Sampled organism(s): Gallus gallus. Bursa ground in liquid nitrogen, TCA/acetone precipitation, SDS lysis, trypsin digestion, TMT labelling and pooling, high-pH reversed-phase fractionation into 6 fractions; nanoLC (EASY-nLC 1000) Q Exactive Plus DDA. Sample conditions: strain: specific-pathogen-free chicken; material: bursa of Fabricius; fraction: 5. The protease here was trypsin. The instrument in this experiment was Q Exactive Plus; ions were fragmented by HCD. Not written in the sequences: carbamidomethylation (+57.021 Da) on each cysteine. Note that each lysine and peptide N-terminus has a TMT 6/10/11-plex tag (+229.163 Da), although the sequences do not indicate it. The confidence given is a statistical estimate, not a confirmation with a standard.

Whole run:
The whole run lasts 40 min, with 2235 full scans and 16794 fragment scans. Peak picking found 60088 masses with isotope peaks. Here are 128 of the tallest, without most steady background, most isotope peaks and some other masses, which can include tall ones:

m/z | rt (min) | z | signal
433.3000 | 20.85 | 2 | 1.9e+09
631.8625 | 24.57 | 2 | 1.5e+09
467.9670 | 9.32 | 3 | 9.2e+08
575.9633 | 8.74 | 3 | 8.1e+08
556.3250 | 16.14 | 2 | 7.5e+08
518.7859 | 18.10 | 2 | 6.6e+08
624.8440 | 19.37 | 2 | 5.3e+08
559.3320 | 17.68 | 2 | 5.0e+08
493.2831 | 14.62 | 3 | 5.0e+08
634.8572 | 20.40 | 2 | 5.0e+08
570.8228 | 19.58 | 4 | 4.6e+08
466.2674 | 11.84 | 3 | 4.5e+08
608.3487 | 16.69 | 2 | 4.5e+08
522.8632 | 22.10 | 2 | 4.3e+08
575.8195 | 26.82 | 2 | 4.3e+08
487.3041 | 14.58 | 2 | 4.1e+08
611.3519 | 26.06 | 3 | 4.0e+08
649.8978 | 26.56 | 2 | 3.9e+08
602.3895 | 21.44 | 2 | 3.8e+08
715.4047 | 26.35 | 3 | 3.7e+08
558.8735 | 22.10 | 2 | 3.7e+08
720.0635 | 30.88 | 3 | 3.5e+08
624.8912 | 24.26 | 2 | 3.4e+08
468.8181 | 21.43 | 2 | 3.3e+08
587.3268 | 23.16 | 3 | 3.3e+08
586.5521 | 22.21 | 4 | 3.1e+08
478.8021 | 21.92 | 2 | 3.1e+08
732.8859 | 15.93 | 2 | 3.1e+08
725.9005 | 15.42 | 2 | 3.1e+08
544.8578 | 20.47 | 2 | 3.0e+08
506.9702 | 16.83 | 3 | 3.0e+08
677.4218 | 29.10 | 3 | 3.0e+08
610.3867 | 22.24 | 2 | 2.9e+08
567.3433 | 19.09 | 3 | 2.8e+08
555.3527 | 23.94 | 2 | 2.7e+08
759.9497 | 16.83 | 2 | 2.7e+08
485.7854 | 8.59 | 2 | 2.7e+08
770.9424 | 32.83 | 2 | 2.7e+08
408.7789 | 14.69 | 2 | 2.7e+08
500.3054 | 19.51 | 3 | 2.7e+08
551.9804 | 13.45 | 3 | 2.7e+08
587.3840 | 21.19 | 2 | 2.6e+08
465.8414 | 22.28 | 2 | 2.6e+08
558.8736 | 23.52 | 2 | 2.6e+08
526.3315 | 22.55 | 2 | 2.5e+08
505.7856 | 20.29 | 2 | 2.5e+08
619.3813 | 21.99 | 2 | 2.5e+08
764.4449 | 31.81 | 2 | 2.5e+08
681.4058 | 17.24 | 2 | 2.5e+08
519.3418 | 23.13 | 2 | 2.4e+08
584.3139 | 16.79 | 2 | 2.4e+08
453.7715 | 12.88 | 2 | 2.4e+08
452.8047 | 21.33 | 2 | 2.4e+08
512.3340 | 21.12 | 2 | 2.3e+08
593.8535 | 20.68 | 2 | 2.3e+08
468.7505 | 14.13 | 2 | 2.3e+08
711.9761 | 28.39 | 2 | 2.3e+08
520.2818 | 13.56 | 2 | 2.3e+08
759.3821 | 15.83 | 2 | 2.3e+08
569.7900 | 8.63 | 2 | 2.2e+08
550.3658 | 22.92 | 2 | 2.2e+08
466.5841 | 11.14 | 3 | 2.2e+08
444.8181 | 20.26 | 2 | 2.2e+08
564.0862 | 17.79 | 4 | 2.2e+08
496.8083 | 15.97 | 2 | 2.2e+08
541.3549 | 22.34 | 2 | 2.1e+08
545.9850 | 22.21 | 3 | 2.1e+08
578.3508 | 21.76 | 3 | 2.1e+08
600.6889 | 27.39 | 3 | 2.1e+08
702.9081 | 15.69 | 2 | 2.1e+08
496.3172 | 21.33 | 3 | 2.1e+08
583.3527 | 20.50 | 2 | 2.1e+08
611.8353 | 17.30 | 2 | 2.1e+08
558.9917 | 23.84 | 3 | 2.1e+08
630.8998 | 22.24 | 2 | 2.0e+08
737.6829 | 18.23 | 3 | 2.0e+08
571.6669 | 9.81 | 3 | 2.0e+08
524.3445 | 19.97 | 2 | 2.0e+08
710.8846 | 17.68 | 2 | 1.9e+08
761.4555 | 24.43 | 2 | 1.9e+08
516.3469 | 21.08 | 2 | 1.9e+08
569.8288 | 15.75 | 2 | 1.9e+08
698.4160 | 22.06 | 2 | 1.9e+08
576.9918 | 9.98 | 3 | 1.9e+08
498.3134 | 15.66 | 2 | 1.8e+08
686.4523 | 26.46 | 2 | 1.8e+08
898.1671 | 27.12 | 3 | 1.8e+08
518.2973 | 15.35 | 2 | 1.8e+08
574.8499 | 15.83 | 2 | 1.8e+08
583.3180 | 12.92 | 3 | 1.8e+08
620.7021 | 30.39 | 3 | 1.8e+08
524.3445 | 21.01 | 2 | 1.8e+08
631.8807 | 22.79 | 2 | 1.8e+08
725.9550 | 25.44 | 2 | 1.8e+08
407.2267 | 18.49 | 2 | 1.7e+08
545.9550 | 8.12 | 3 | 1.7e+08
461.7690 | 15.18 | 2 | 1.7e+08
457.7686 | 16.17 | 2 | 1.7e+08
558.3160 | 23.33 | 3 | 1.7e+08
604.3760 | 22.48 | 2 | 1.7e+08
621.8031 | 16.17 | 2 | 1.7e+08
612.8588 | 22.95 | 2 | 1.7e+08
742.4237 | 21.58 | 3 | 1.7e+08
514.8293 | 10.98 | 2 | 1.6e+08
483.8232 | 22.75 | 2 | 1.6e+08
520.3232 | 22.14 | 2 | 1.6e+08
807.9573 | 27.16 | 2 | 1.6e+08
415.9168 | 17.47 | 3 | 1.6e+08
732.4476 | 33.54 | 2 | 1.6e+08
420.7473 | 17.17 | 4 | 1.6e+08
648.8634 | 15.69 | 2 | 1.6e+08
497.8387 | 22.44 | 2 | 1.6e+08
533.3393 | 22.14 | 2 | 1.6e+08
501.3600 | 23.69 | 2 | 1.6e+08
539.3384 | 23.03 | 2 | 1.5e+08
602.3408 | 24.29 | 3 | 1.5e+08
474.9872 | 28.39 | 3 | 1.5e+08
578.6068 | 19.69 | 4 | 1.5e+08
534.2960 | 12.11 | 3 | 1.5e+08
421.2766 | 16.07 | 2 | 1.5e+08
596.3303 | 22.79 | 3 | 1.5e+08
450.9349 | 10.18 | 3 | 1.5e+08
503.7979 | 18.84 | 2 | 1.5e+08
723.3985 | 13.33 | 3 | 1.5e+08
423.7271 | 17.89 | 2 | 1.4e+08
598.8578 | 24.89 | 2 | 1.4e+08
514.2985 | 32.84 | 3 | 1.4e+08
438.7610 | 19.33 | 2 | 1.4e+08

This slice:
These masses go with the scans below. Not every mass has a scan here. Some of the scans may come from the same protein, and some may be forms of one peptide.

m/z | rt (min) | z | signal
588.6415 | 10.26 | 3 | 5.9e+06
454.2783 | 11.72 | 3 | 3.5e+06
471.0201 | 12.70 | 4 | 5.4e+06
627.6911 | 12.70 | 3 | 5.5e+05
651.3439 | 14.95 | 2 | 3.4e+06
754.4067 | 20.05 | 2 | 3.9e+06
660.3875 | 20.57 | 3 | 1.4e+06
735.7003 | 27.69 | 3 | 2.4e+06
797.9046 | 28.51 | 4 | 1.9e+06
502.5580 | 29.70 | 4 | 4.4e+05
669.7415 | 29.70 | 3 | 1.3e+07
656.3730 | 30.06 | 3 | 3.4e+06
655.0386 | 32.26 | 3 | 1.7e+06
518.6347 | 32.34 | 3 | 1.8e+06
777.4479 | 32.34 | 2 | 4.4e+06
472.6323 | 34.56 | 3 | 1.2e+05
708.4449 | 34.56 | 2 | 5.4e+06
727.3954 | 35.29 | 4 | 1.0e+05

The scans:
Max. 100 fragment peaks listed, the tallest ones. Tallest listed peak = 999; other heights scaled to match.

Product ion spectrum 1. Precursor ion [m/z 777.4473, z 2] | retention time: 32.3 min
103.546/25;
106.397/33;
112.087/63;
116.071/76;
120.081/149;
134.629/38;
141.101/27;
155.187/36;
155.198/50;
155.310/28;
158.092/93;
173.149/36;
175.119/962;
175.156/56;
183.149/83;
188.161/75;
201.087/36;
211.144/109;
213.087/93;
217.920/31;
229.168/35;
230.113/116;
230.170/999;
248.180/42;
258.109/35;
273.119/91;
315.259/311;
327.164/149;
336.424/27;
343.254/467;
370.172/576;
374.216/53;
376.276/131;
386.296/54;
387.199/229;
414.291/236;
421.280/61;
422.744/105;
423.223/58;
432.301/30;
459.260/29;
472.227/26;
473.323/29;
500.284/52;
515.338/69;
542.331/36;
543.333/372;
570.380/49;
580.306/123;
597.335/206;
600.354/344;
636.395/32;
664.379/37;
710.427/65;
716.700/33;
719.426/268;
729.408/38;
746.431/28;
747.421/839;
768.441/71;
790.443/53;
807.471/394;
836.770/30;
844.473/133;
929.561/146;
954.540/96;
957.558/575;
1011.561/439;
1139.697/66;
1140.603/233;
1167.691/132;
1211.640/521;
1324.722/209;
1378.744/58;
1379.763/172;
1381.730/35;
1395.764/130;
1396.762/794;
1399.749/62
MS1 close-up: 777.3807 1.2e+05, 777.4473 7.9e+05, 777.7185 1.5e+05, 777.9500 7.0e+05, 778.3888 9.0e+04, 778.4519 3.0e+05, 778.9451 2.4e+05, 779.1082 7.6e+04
Fragment matches: y1 175.119, y3 387.199, y4 500.284, y5 597.335, y7 807.471, y8 954.540, y9 1011.561, y10 1140.603, y11 1211.640, b1 343.254, b2 414.291, b3 543.333, b4 600.354, b5 747.421, b6 844.473, b7 957.558, b9 1167.691, b11 1379.763, y1-17 158.092, y2-17 273.119, y3-17 370.172, y5-17 580.306, y7-17 790.443, b5-18 729.408, a1 315.259, a2 386.296, a3 515.338, a5 719.426, a7 929.561, a9 1139.697, parent-18^2 768.441, int. PL-28 183.149, int. AE 201.087, int. PL 211.144, int. PD 213.087, int. AEG 258.109, int. PLPL 421.280, int. PLPD 423.223, immonium R-17 112.087, immonium F 120.081, whole tag 230.170
Candidate: LAEGFPLPLPDR, 0.99
Protein: Bactericidal permeability-increasing protein (CDK5RAP1, A0A8V0YR14)

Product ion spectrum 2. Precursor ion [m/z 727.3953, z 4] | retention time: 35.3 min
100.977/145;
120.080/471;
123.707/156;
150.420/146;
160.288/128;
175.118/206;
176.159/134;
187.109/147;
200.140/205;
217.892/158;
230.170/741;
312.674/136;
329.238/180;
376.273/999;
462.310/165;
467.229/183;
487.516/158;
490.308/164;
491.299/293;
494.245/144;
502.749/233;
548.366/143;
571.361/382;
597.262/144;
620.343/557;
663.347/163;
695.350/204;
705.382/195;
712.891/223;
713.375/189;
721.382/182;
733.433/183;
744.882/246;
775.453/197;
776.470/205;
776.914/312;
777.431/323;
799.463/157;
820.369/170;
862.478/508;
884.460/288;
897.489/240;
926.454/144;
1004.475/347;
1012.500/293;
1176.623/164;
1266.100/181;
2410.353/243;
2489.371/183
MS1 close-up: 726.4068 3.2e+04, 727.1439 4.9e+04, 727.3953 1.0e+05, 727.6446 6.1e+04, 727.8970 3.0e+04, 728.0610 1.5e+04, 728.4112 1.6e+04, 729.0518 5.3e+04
Fragment matches: none
Candidate: no confident match

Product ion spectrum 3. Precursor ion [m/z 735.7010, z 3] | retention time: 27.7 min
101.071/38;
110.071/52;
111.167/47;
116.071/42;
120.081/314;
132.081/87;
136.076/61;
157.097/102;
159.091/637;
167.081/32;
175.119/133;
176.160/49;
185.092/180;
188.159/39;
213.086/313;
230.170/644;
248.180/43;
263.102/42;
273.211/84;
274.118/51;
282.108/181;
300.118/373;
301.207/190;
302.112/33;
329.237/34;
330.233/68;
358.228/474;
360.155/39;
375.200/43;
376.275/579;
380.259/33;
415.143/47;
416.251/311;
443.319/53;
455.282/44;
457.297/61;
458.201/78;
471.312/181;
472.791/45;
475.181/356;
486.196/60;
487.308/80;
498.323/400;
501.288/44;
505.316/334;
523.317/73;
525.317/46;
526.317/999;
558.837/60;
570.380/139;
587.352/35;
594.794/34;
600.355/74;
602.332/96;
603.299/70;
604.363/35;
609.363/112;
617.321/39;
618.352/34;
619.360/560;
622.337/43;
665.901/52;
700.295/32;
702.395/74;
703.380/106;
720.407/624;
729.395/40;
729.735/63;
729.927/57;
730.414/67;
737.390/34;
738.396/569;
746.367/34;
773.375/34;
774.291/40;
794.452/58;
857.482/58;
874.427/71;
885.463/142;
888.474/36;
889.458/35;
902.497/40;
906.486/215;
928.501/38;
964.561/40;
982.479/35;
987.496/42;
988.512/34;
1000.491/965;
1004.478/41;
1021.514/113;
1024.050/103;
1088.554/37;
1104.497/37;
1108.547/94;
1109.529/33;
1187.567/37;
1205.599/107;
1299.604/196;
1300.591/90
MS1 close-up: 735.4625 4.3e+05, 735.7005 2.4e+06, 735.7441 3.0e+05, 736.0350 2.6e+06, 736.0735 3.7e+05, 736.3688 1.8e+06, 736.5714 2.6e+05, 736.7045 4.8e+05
Fragment matches: y1 376.275, y2 505.316, y3 619.360, y4 720.407, y5 906.486, y6 1021.514, y7 1108.547, y8 1205.599, y8^2 603.299, b1 301.207, b2 358.228, b3 455.282, b4 526.317, b6 738.396, b7 885.463, b8 1000.491, b11 1299.604, y2-18 487.308, y3-17 602.332, y4-18 702.395, y4-17 703.380, y5-18 888.474, y5-17 889.458, y6-17 1004.478, y8-17^2 594.794, b8-18 982.479, a1 273.211, a2 330.233, a4 498.323, int. PS-28 157.097, int. PS-18 167.081, int. PS 185.092, int. PD 213.086, int. DF 263.102, int. DW-28 274.118, int. DPS-18 282.108, int. DPS 300.118, int. DW 302.112, int. PDF 360.155, int. DPSD 415.143, int. PDFD 475.181, int. PSDW 486.196, immonium F 120.081, immonium W 159.091, whole tag 230.170
Candidate: AGPAPDFDPSDWTNEK, 0.99
Protein: Glutathione S-transferase 2 (GSTM2, P20136)

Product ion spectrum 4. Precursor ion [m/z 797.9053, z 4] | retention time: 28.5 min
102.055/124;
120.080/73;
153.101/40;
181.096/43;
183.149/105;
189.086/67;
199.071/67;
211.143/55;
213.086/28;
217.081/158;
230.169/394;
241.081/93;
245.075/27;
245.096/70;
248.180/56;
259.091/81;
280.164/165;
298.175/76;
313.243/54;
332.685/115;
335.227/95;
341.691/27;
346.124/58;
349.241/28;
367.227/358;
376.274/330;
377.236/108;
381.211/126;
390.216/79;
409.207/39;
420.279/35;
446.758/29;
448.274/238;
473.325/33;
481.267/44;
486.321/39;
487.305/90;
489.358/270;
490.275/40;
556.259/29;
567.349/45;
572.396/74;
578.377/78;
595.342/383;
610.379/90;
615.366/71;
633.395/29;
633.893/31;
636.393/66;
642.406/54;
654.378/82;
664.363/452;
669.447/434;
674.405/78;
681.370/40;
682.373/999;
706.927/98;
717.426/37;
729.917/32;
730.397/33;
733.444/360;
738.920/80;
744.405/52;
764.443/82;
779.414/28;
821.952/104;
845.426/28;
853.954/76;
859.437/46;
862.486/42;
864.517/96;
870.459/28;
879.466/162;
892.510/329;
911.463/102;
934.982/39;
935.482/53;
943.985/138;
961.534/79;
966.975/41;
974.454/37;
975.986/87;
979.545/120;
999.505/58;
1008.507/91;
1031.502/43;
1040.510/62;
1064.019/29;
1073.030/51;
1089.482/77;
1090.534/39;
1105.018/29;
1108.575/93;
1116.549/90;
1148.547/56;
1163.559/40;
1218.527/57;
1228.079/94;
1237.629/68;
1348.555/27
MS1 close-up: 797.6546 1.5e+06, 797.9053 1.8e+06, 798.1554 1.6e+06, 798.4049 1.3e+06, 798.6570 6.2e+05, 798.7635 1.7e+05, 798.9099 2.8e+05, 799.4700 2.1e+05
Fragment matches: none
Candidate: unassigned

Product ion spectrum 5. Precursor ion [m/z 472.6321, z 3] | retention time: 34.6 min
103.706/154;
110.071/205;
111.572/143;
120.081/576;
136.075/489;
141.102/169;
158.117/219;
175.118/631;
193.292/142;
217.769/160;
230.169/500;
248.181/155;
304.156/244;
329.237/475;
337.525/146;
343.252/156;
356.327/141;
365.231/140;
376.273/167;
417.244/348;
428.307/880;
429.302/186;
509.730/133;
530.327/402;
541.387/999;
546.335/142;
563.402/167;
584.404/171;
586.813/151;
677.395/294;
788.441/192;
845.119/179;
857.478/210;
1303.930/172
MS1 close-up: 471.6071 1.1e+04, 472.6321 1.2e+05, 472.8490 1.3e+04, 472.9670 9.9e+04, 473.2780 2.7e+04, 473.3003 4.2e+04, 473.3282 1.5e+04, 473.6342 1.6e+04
Fragment matches: y1 175.118, y2 304.156, y3 417.244, y4 530.327, y5 677.395, b1 329.237, b2 428.307, b3 541.387, y7-18 857.478, immonium F 120.081, whole tag 230.169
Candidate: VVLPTFILER, 0.99
Protein: Oxysterol-binding protein (OSBPL9, A0A8V1AEH2)

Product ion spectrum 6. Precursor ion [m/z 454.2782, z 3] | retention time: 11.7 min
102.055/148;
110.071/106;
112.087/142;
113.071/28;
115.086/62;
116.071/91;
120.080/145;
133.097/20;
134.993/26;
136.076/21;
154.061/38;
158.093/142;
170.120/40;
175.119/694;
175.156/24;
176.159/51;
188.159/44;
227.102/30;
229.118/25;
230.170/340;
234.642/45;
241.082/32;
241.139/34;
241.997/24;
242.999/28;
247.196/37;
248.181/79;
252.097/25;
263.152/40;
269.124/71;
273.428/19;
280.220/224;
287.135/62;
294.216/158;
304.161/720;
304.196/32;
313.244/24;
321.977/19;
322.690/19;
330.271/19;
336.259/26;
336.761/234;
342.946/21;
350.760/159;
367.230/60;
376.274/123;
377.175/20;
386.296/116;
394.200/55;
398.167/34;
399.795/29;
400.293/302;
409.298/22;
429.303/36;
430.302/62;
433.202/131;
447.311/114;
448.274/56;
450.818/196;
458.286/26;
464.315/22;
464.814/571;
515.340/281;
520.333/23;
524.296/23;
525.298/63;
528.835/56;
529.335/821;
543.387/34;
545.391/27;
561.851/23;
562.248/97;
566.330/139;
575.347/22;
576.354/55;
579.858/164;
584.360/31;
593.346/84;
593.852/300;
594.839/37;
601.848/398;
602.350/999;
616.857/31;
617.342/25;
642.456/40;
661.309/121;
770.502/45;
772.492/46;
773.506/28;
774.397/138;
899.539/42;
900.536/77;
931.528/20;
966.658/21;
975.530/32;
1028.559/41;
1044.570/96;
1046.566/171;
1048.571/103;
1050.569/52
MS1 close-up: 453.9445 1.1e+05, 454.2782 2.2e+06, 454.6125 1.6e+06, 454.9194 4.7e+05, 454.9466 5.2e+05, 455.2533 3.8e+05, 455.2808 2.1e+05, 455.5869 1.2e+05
Fragment matches: y1 175.119, y2 304.161, y3 433.202, y4 562.248, y5 661.309, y6 774.397, b1^2 294.216, b2^2 350.760, b3^2 400.293, b4^2 464.814, b5^2 529.335, b6^2 593.852, y1-17 158.093, y2-17 287.135, b5-18^2 520.333, parent-18^3 448.274, int. VE 229.118, immonium E 102.055, immonium R-17 112.087, whole tag 230.170
Candidate: KIVEEER, 0.99
Protein: Bromodomain adjacent to zinc finger domain protein 1A (BAZ1A, A0A8V0XR86)

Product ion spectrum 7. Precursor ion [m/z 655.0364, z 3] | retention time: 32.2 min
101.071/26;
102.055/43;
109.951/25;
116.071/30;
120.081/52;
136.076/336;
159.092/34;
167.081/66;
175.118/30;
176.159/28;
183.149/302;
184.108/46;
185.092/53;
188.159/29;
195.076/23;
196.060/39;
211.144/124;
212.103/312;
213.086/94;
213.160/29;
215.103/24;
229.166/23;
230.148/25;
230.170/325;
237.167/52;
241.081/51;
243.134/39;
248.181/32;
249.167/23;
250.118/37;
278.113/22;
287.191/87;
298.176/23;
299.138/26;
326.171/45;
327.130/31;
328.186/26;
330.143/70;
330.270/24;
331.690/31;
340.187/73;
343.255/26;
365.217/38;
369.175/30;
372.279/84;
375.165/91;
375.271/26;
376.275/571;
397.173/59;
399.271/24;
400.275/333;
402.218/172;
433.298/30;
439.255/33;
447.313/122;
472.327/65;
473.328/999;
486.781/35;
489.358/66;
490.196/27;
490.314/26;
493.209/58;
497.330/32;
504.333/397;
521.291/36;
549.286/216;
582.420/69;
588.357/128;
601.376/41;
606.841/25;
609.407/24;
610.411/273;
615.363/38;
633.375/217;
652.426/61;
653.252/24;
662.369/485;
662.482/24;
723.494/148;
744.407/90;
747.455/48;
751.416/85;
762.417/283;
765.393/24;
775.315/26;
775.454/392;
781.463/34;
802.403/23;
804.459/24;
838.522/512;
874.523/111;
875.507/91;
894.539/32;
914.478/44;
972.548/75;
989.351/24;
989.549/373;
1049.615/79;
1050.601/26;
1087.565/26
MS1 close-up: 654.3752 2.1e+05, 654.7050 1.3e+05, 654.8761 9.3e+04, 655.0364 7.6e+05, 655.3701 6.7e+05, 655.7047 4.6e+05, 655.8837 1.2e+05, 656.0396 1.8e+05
Fragment matches: y1 376.275, y2 473.328, y2^2 237.167, y3 588.357, y4 751.416, y5 914.478, b1 287.191, b2 400.275, b3 497.330, b4 610.411, b5 723.494, b6 838.522, b8 1049.615, a2 372.279, a4 582.420, int. LDP 326.171, int. DPN 327.130, int. PNY 375.165, int. PLLD 439.255, int. PNYYD 653.252, immonium Y 136.076, whole tag 230.170
Candidate: GLPLLDPNYYDPK, 0.99
Protein: NADH dehydrogenase [ubiquinone] 1 beta subcomplex subunit 11, mitochondrial (NDUFB11, A0A8V0X535)

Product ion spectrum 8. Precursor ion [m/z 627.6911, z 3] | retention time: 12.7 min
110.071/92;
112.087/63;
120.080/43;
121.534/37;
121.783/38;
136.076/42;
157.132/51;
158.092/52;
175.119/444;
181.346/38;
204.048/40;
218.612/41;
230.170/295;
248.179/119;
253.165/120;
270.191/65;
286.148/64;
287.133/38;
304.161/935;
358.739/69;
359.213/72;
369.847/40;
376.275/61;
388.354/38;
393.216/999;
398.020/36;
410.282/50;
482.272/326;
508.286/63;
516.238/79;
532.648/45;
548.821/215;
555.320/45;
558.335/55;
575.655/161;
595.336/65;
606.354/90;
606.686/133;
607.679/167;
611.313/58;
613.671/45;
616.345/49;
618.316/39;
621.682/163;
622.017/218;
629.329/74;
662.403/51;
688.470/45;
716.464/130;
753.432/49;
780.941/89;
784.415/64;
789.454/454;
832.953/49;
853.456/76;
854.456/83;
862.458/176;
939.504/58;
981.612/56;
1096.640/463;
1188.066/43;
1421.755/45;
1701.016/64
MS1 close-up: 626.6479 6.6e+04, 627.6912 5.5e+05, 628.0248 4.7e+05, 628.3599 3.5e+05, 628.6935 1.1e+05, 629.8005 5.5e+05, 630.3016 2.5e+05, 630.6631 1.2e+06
Fragment matches: y1 175.119, y2 304.161, y4 516.238, y6^2 393.216, y11^3 508.286, b1 359.213, b2 716.464, b2^2 358.739, b5 981.612, b6 1096.640, b6^2 548.821, b10^2 789.454, y1-17 158.092, y2-18 286.148, y2-17 287.133, b10-17^2 780.941, a2 688.470, parent-18^3 621.682, parent-17^3 622.017, int. LR 270.191, int. DLRP 482.272, immonium R-17 112.087, whole tag 230.170
Candidate: EKPPADLRPDER, 0.99
Protein: Bromodomain adjacent to zinc finger domain protein 1A (BAZ1A, A0A8V0XR86)

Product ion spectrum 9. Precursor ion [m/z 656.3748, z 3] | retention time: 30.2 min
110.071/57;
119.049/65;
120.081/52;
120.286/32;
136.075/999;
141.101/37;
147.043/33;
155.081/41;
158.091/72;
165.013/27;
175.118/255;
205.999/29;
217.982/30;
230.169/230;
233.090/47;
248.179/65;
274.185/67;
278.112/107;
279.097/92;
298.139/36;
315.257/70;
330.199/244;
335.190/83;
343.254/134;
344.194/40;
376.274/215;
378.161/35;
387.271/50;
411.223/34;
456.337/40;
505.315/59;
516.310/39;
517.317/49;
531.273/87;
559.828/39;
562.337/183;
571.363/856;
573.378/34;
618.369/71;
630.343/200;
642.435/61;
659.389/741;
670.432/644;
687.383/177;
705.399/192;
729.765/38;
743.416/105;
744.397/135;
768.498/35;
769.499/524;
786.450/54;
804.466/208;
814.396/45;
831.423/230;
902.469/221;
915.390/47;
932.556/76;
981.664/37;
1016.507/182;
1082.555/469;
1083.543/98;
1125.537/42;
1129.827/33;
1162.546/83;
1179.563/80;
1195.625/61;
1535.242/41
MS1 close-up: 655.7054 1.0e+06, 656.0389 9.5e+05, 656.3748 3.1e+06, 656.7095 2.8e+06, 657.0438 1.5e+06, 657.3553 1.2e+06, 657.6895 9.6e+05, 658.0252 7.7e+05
Fragment matches: y1 376.274, y2 505.315, y3 562.337, y4 659.389, y4^2 330.199, b1 343.254, b3 517.317, b4 618.369, b5 705.399, b6 804.466, b8 1082.555, b9 1195.625, b5-18 687.383, b6-18 786.450, a1 315.257, int. PG 155.081, int. YD 279.097, immonium Y 136.075, whole tag 230.169
Candidate: LSSTSVYDLLPGEK, 0.99
Protein: Bromodomain adjacent to zinc finger domain protein 1A (BAZ1A, A0A8V0XR86)

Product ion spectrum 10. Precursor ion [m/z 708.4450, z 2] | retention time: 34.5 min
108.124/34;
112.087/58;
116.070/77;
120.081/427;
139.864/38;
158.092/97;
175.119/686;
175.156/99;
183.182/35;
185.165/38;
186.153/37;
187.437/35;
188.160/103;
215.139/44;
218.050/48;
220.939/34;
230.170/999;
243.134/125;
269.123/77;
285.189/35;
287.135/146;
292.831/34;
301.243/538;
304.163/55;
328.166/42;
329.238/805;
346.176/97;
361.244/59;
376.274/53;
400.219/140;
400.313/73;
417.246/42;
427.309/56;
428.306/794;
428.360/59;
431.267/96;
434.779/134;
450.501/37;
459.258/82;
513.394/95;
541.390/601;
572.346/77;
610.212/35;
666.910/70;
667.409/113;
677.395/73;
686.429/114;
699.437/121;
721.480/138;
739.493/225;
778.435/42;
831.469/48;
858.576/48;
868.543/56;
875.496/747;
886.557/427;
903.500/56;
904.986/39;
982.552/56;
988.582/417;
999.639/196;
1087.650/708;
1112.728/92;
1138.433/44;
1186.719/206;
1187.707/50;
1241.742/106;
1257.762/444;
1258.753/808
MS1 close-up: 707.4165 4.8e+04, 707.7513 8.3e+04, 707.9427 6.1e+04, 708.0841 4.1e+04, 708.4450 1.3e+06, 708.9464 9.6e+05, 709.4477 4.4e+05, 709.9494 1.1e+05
Same neutral mass as scan 5, in a different charge state and at about the same time. Recurring here: scan 5's b1, b2, b3, y1, y2, y3 and y5.
Fragment matches: y1 175.119, y2 304.163, y3 417.246, y5 677.395, y6 778.435, y7 875.496, y8 988.582, y9 1087.650, b1 329.238, b2 428.306, b3 541.390, b5 739.493, b6 886.557, b7 999.639, b8 1112.728, y1-17 158.092, y2-17 287.135, y3-17 400.219, b5-18 721.480, b6-18 868.543, a1 301.243, a2 400.313, a3 513.394, parent-18^2 699.437, int. LE-28 215.139, int. LE 243.134, int. PTF-18 328.166, int. PTF 346.176, int. LPTF 459.258, int. PTFIL 572.346, immonium R-17 112.087, immonium F 120.081, whole tag 230.170
Candidate: VVLPTFILER, 0.99
Protein: Oxysterol-binding protein (OSBPL9, A0A8V1AEH2)

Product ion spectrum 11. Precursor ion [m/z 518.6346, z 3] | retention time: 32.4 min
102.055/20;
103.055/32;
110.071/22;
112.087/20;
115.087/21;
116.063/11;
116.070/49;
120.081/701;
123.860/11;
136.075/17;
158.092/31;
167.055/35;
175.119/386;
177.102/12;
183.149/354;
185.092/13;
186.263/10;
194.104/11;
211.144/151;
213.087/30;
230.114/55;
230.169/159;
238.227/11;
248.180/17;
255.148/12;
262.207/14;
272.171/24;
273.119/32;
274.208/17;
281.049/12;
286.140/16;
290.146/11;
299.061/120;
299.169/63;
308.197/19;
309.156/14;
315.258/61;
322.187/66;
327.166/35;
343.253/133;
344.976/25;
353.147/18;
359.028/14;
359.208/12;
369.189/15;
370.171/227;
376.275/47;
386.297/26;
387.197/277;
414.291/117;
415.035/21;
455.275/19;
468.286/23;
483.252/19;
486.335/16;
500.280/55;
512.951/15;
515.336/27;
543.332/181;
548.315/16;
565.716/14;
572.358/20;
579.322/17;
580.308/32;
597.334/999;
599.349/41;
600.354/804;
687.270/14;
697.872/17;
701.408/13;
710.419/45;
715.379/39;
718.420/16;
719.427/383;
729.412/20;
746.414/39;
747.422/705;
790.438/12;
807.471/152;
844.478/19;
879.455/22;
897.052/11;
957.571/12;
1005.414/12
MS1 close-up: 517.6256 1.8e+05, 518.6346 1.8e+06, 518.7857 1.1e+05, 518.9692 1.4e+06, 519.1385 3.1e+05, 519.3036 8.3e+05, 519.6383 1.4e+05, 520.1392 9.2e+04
The same neutral mass as scan 1, in a different charge state and at about the same time. The peaks in common include scan 1's b4, b5, b6, y1, y3, y4, y5 and y7.
Fragment matches: y1 175.119, y2 290.146, y3 387.197, y3^2 194.104, y4 500.280, y5 597.334, y5^2 299.169, y6 710.419, y7 807.471, b1 343.253, b2 414.291, b3 543.332, b4 600.354, b5 747.422, b6 844.478, y1-17 158.092, y2-17 273.119, y3-18 369.189, y3-17 370.171, y4-17 483.252, y5-18 579.322, y5-17 580.308, y7-17 790.438, b5-18 729.412, a1 315.258, a2 386.297, a3 515.336, a4 572.358, a5 719.427, int. PL-28 183.149, int. PD-28 185.092, int. PL 211.144, int. PD 213.087, int. PLP 308.197, immonium E 102.055, immonium R-17 112.087, immonium F 120.081, whole tag 230.169
Candidate: LAEGFPLPLPDR, 0.99
Protein: Bactericidal permeability-increasing protein (CDK5RAP1, A0A8V0YR14)

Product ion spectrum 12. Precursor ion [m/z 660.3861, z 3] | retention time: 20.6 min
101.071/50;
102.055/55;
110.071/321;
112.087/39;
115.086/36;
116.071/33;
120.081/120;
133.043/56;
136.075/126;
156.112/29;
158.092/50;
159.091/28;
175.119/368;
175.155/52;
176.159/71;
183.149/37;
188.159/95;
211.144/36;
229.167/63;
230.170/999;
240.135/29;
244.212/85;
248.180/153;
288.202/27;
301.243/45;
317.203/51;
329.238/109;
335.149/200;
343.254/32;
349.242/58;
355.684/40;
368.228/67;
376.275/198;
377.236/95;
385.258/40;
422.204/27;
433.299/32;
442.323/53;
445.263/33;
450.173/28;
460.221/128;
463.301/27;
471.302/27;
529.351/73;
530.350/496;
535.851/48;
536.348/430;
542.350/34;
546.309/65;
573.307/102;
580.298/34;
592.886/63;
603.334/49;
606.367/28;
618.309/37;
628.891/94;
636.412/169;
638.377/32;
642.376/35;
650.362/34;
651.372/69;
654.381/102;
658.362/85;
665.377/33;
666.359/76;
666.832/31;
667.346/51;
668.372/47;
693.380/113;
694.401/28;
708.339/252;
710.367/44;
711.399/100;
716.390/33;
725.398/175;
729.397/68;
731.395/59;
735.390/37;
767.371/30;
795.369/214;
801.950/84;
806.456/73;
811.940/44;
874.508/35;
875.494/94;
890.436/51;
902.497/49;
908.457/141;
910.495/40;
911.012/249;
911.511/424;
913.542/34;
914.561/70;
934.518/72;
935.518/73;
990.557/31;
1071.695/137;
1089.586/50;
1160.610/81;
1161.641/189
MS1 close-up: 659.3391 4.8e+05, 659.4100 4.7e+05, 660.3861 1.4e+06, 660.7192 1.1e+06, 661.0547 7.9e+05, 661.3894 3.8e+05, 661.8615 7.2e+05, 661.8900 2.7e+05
Fragment matches: y1 376.275, y2 433.299, y3 530.350, y6 1071.695, y6^2 536.348, y7^2 592.886, y8^2 636.412, y11^2 801.950, b1 377.236, b4 708.339, b5 795.369, b6 908.457, b9^2 725.398, b6-18 890.436, b9-18^2 716.390, a1 349.242, a5 767.371, parent-18^3 654.381, int. PSK 542.350, immonium E 102.055, immonium F 120.081, whole tag 230.170
Candidate: FSEDSLPSKPGK, 0.99
Protein: eIF-2-alpha kinase GCN2 (EIF2AK4, A0A8V0ZWC7)

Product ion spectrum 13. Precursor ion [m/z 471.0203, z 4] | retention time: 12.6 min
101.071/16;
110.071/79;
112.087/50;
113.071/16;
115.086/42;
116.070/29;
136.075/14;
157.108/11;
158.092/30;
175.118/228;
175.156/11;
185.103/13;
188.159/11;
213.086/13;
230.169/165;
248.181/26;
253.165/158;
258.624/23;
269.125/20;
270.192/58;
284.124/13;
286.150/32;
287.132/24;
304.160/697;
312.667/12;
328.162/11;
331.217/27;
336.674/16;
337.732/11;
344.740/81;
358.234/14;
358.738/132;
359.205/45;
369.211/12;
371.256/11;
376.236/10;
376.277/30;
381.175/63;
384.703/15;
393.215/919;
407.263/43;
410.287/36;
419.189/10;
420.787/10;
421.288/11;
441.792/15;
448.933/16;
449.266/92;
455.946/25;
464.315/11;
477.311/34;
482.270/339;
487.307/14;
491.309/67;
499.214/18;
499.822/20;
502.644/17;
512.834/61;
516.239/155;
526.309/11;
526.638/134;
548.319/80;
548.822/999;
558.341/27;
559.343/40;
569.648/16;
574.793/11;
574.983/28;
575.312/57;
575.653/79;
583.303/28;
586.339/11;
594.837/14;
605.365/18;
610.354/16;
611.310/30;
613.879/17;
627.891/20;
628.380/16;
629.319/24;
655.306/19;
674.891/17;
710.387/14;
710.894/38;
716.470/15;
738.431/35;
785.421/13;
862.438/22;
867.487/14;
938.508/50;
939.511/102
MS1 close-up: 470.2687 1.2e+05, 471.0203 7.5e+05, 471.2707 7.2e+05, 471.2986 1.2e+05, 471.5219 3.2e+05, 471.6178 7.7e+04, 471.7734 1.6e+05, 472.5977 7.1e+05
Same neutral mass as scan 8, in a different charge state and at about the same time. The peaks in common include scan 8's b2, b2^2, b6^2, y1, y2, y4 and y6^2.
Fragment matches: y1 175.118, y2 304.160, y3 419.189, y4 516.239, y4^2 258.624, y5^2 336.674, y6 785.421, y6^2 393.215, y10^2 583.303, b2 716.470, b2^2 358.738, b3^2 407.263, b5^2 491.309, b6^2 548.822, b7^2 605.365, b8^3 455.946, b10^3 526.638, b11^3 569.648, y1-18 157.108, y1-17 158.092, y2-18 286.150, y2-17 287.132, y4-17 499.214, y5-17^2 328.162, y6-17^2 384.703, a1 331.217, int. PD 213.086, int. LR 270.192, int. PAD 284.124, int. PPAD 381.175, int. DLRP 482.270, immonium R-17 112.087, whole tag 230.169
Candidate: EKPPADLRPDER, 0.99
Protein: Bromodomain adjacent to zinc finger domain protein 1A (BAZ1A, A0A8V0XR86)

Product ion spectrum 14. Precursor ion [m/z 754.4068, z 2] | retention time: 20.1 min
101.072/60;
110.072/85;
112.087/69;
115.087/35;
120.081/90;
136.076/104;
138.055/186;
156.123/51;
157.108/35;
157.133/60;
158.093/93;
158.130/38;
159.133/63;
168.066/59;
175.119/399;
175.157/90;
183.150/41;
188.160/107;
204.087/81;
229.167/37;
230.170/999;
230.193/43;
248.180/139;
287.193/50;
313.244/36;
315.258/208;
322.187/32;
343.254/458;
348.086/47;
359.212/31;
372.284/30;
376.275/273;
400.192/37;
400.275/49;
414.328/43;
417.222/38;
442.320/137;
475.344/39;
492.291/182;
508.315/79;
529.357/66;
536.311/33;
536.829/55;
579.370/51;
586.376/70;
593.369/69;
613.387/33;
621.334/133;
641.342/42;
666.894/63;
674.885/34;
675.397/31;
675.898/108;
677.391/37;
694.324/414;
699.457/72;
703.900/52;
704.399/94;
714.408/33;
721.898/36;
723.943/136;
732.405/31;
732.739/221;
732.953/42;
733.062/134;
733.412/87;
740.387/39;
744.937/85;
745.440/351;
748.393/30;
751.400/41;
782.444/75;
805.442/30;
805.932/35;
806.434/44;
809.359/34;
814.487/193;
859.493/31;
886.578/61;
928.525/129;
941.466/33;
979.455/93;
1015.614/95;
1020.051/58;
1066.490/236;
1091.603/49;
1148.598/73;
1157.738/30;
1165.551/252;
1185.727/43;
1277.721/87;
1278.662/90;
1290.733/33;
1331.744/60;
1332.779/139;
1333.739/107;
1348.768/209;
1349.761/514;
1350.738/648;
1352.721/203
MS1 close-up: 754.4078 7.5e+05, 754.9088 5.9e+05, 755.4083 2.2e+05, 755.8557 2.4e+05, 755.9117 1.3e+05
Fragment matches: y1 175.119, y4 417.222, y6 694.324, y7 809.359, y9 979.455, y10 1066.490, y11 1165.551, b1 343.254, b2 442.320, b3 529.357, b4 586.376, b5 699.457, b6 814.487, b7 928.525, b8 1091.603, b9 1148.598, y1-18 157.108, y1-17 158.093, y4-17 400.192, a1 315.258, a2 414.328, immonium Q 101.072, immonium R-17 112.087, immonium Y 136.076, whole tag 230.170
Candidate: LVSGIDNYGQGR, 0.99
Protein: Integrator complex subunit 6 like (INTS6L, E1BZM3)

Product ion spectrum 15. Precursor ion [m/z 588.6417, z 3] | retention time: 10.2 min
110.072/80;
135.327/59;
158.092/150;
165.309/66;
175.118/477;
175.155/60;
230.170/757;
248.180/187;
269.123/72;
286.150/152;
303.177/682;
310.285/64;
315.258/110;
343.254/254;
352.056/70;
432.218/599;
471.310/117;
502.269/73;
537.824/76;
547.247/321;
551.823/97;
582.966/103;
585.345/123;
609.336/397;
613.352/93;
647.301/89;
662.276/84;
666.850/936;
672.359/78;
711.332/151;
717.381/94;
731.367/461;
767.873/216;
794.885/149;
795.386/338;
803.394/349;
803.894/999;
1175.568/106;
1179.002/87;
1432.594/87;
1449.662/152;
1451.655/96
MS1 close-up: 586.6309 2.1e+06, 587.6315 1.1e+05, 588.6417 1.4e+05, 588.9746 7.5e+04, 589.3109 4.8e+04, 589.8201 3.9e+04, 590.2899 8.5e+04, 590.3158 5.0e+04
Fragment matches: y1 175.118, y2 303.177, y3 432.218, y4 547.247, y5 662.276, y8^2 647.301, y9^2 711.332, b1 343.254, b2 471.310, b3 585.345, b5^2 551.823, b6^2 609.336, b7^2 666.850, b8^2 731.367, y1-17 158.092, y2-17 286.150, a1 315.258, parent-17^3 582.966, whole tag 230.170
Candidate: LQNCKDDEQR, 0.99
Protein: Oxysterol-binding protein (OSBPL9, A0A8V1AEH2)

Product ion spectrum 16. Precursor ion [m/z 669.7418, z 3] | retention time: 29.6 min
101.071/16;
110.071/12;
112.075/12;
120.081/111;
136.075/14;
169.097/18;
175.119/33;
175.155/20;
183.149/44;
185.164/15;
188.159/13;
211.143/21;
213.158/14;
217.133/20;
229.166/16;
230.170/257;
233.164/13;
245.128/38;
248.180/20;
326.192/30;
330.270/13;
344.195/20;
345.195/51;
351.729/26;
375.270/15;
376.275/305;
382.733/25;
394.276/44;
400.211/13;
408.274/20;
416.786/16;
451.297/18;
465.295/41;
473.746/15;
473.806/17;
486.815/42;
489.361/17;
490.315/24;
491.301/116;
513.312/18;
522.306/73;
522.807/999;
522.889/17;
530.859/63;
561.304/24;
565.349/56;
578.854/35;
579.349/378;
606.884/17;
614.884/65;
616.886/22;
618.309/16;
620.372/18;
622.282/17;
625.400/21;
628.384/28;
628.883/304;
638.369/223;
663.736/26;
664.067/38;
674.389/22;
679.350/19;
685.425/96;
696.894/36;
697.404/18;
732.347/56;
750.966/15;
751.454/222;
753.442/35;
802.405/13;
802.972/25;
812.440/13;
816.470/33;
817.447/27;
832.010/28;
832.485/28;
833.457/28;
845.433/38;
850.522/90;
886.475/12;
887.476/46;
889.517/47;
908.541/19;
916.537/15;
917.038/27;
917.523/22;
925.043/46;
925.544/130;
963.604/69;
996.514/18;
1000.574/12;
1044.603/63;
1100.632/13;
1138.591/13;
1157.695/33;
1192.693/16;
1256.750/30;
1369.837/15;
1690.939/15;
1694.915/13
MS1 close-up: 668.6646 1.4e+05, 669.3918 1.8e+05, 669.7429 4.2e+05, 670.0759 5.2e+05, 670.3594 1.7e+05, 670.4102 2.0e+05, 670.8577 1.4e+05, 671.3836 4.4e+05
Fragment matches: y1 376.275, y2 491.301, y3 638.369, y4 751.454, y5 850.522, y6 963.604, b1 345.195, b2^2 351.729, b3^2 408.274, b4^2 465.295, b6^2 578.854, b7^2 628.384, b2-17 685.425, b5-18^2 513.312, parent-17^3 663.736, immonium F 120.081, whole tag 230.170, b7^2+i 628.883, parent-17^3+i 664.067
Candidate: DKLNNLVLFDK selected as M+1, 0.90
Protein: Small ribosomal subunit protein eS25 (SLC37A4, A0A8V1A7V4)

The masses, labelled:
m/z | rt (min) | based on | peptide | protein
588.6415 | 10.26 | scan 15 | LQNCKDDEQR | OSBPL9
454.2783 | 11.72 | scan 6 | KIVEEER | BAZ1A
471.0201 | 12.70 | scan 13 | EKPPADLRPDER | BAZ1A
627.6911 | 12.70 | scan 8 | EKPPADLRPDER | BAZ1A
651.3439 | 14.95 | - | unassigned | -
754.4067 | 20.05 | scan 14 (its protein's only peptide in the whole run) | LVSGIDNYGQGR | INTS6L (rests on one peptide)
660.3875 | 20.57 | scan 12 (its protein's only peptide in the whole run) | FSEDSLPSKPGK | EIF2AK4 (rests on one peptide)
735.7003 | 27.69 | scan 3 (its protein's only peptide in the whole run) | AGPAPDFDPSDWTNEK | GSTM2 (rests on one peptide)
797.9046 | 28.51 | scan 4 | unassigned | -
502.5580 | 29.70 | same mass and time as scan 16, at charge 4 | DKLNNLVLFDK selected as M+1 | SLC37A4
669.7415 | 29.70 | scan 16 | DKLNNLVLFDK selected as M+1 | SLC37A4
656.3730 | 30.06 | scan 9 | LSSTSVYDLLPGEK | BAZ1A
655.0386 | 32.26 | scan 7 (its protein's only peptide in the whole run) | GLPLLDPNYYDPK | NDUFB11 (rests on one peptide)
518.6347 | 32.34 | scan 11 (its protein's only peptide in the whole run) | LAEGFPLPLPDR | CDK5RAP1 (rests on one peptide)
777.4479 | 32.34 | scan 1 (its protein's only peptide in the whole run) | LAEGFPLPLPDR | CDK5RAP1 (rests on one peptide)
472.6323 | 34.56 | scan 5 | VVLPTFILER | OSBPL9
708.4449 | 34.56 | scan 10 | VVLPTFILER | OSBPL9
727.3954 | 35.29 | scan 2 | unassigned | -

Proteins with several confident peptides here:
- Scans 5, 10 and 15: 2 peptides of Oxysterol-binding protein (OSBPL9, A0A8V1AEH2). These scans cover residues 131-140 and 364-373 of its 710 residues.
- Scans 6, 8, 9 and 13: 3 peptides of Bromodomain adjacent to zinc finger domain protein 1A (BAZ1A, A0A8V0XR86). These scans cover residues 12-23, 355-361 and 601-614 of its 1563 residues.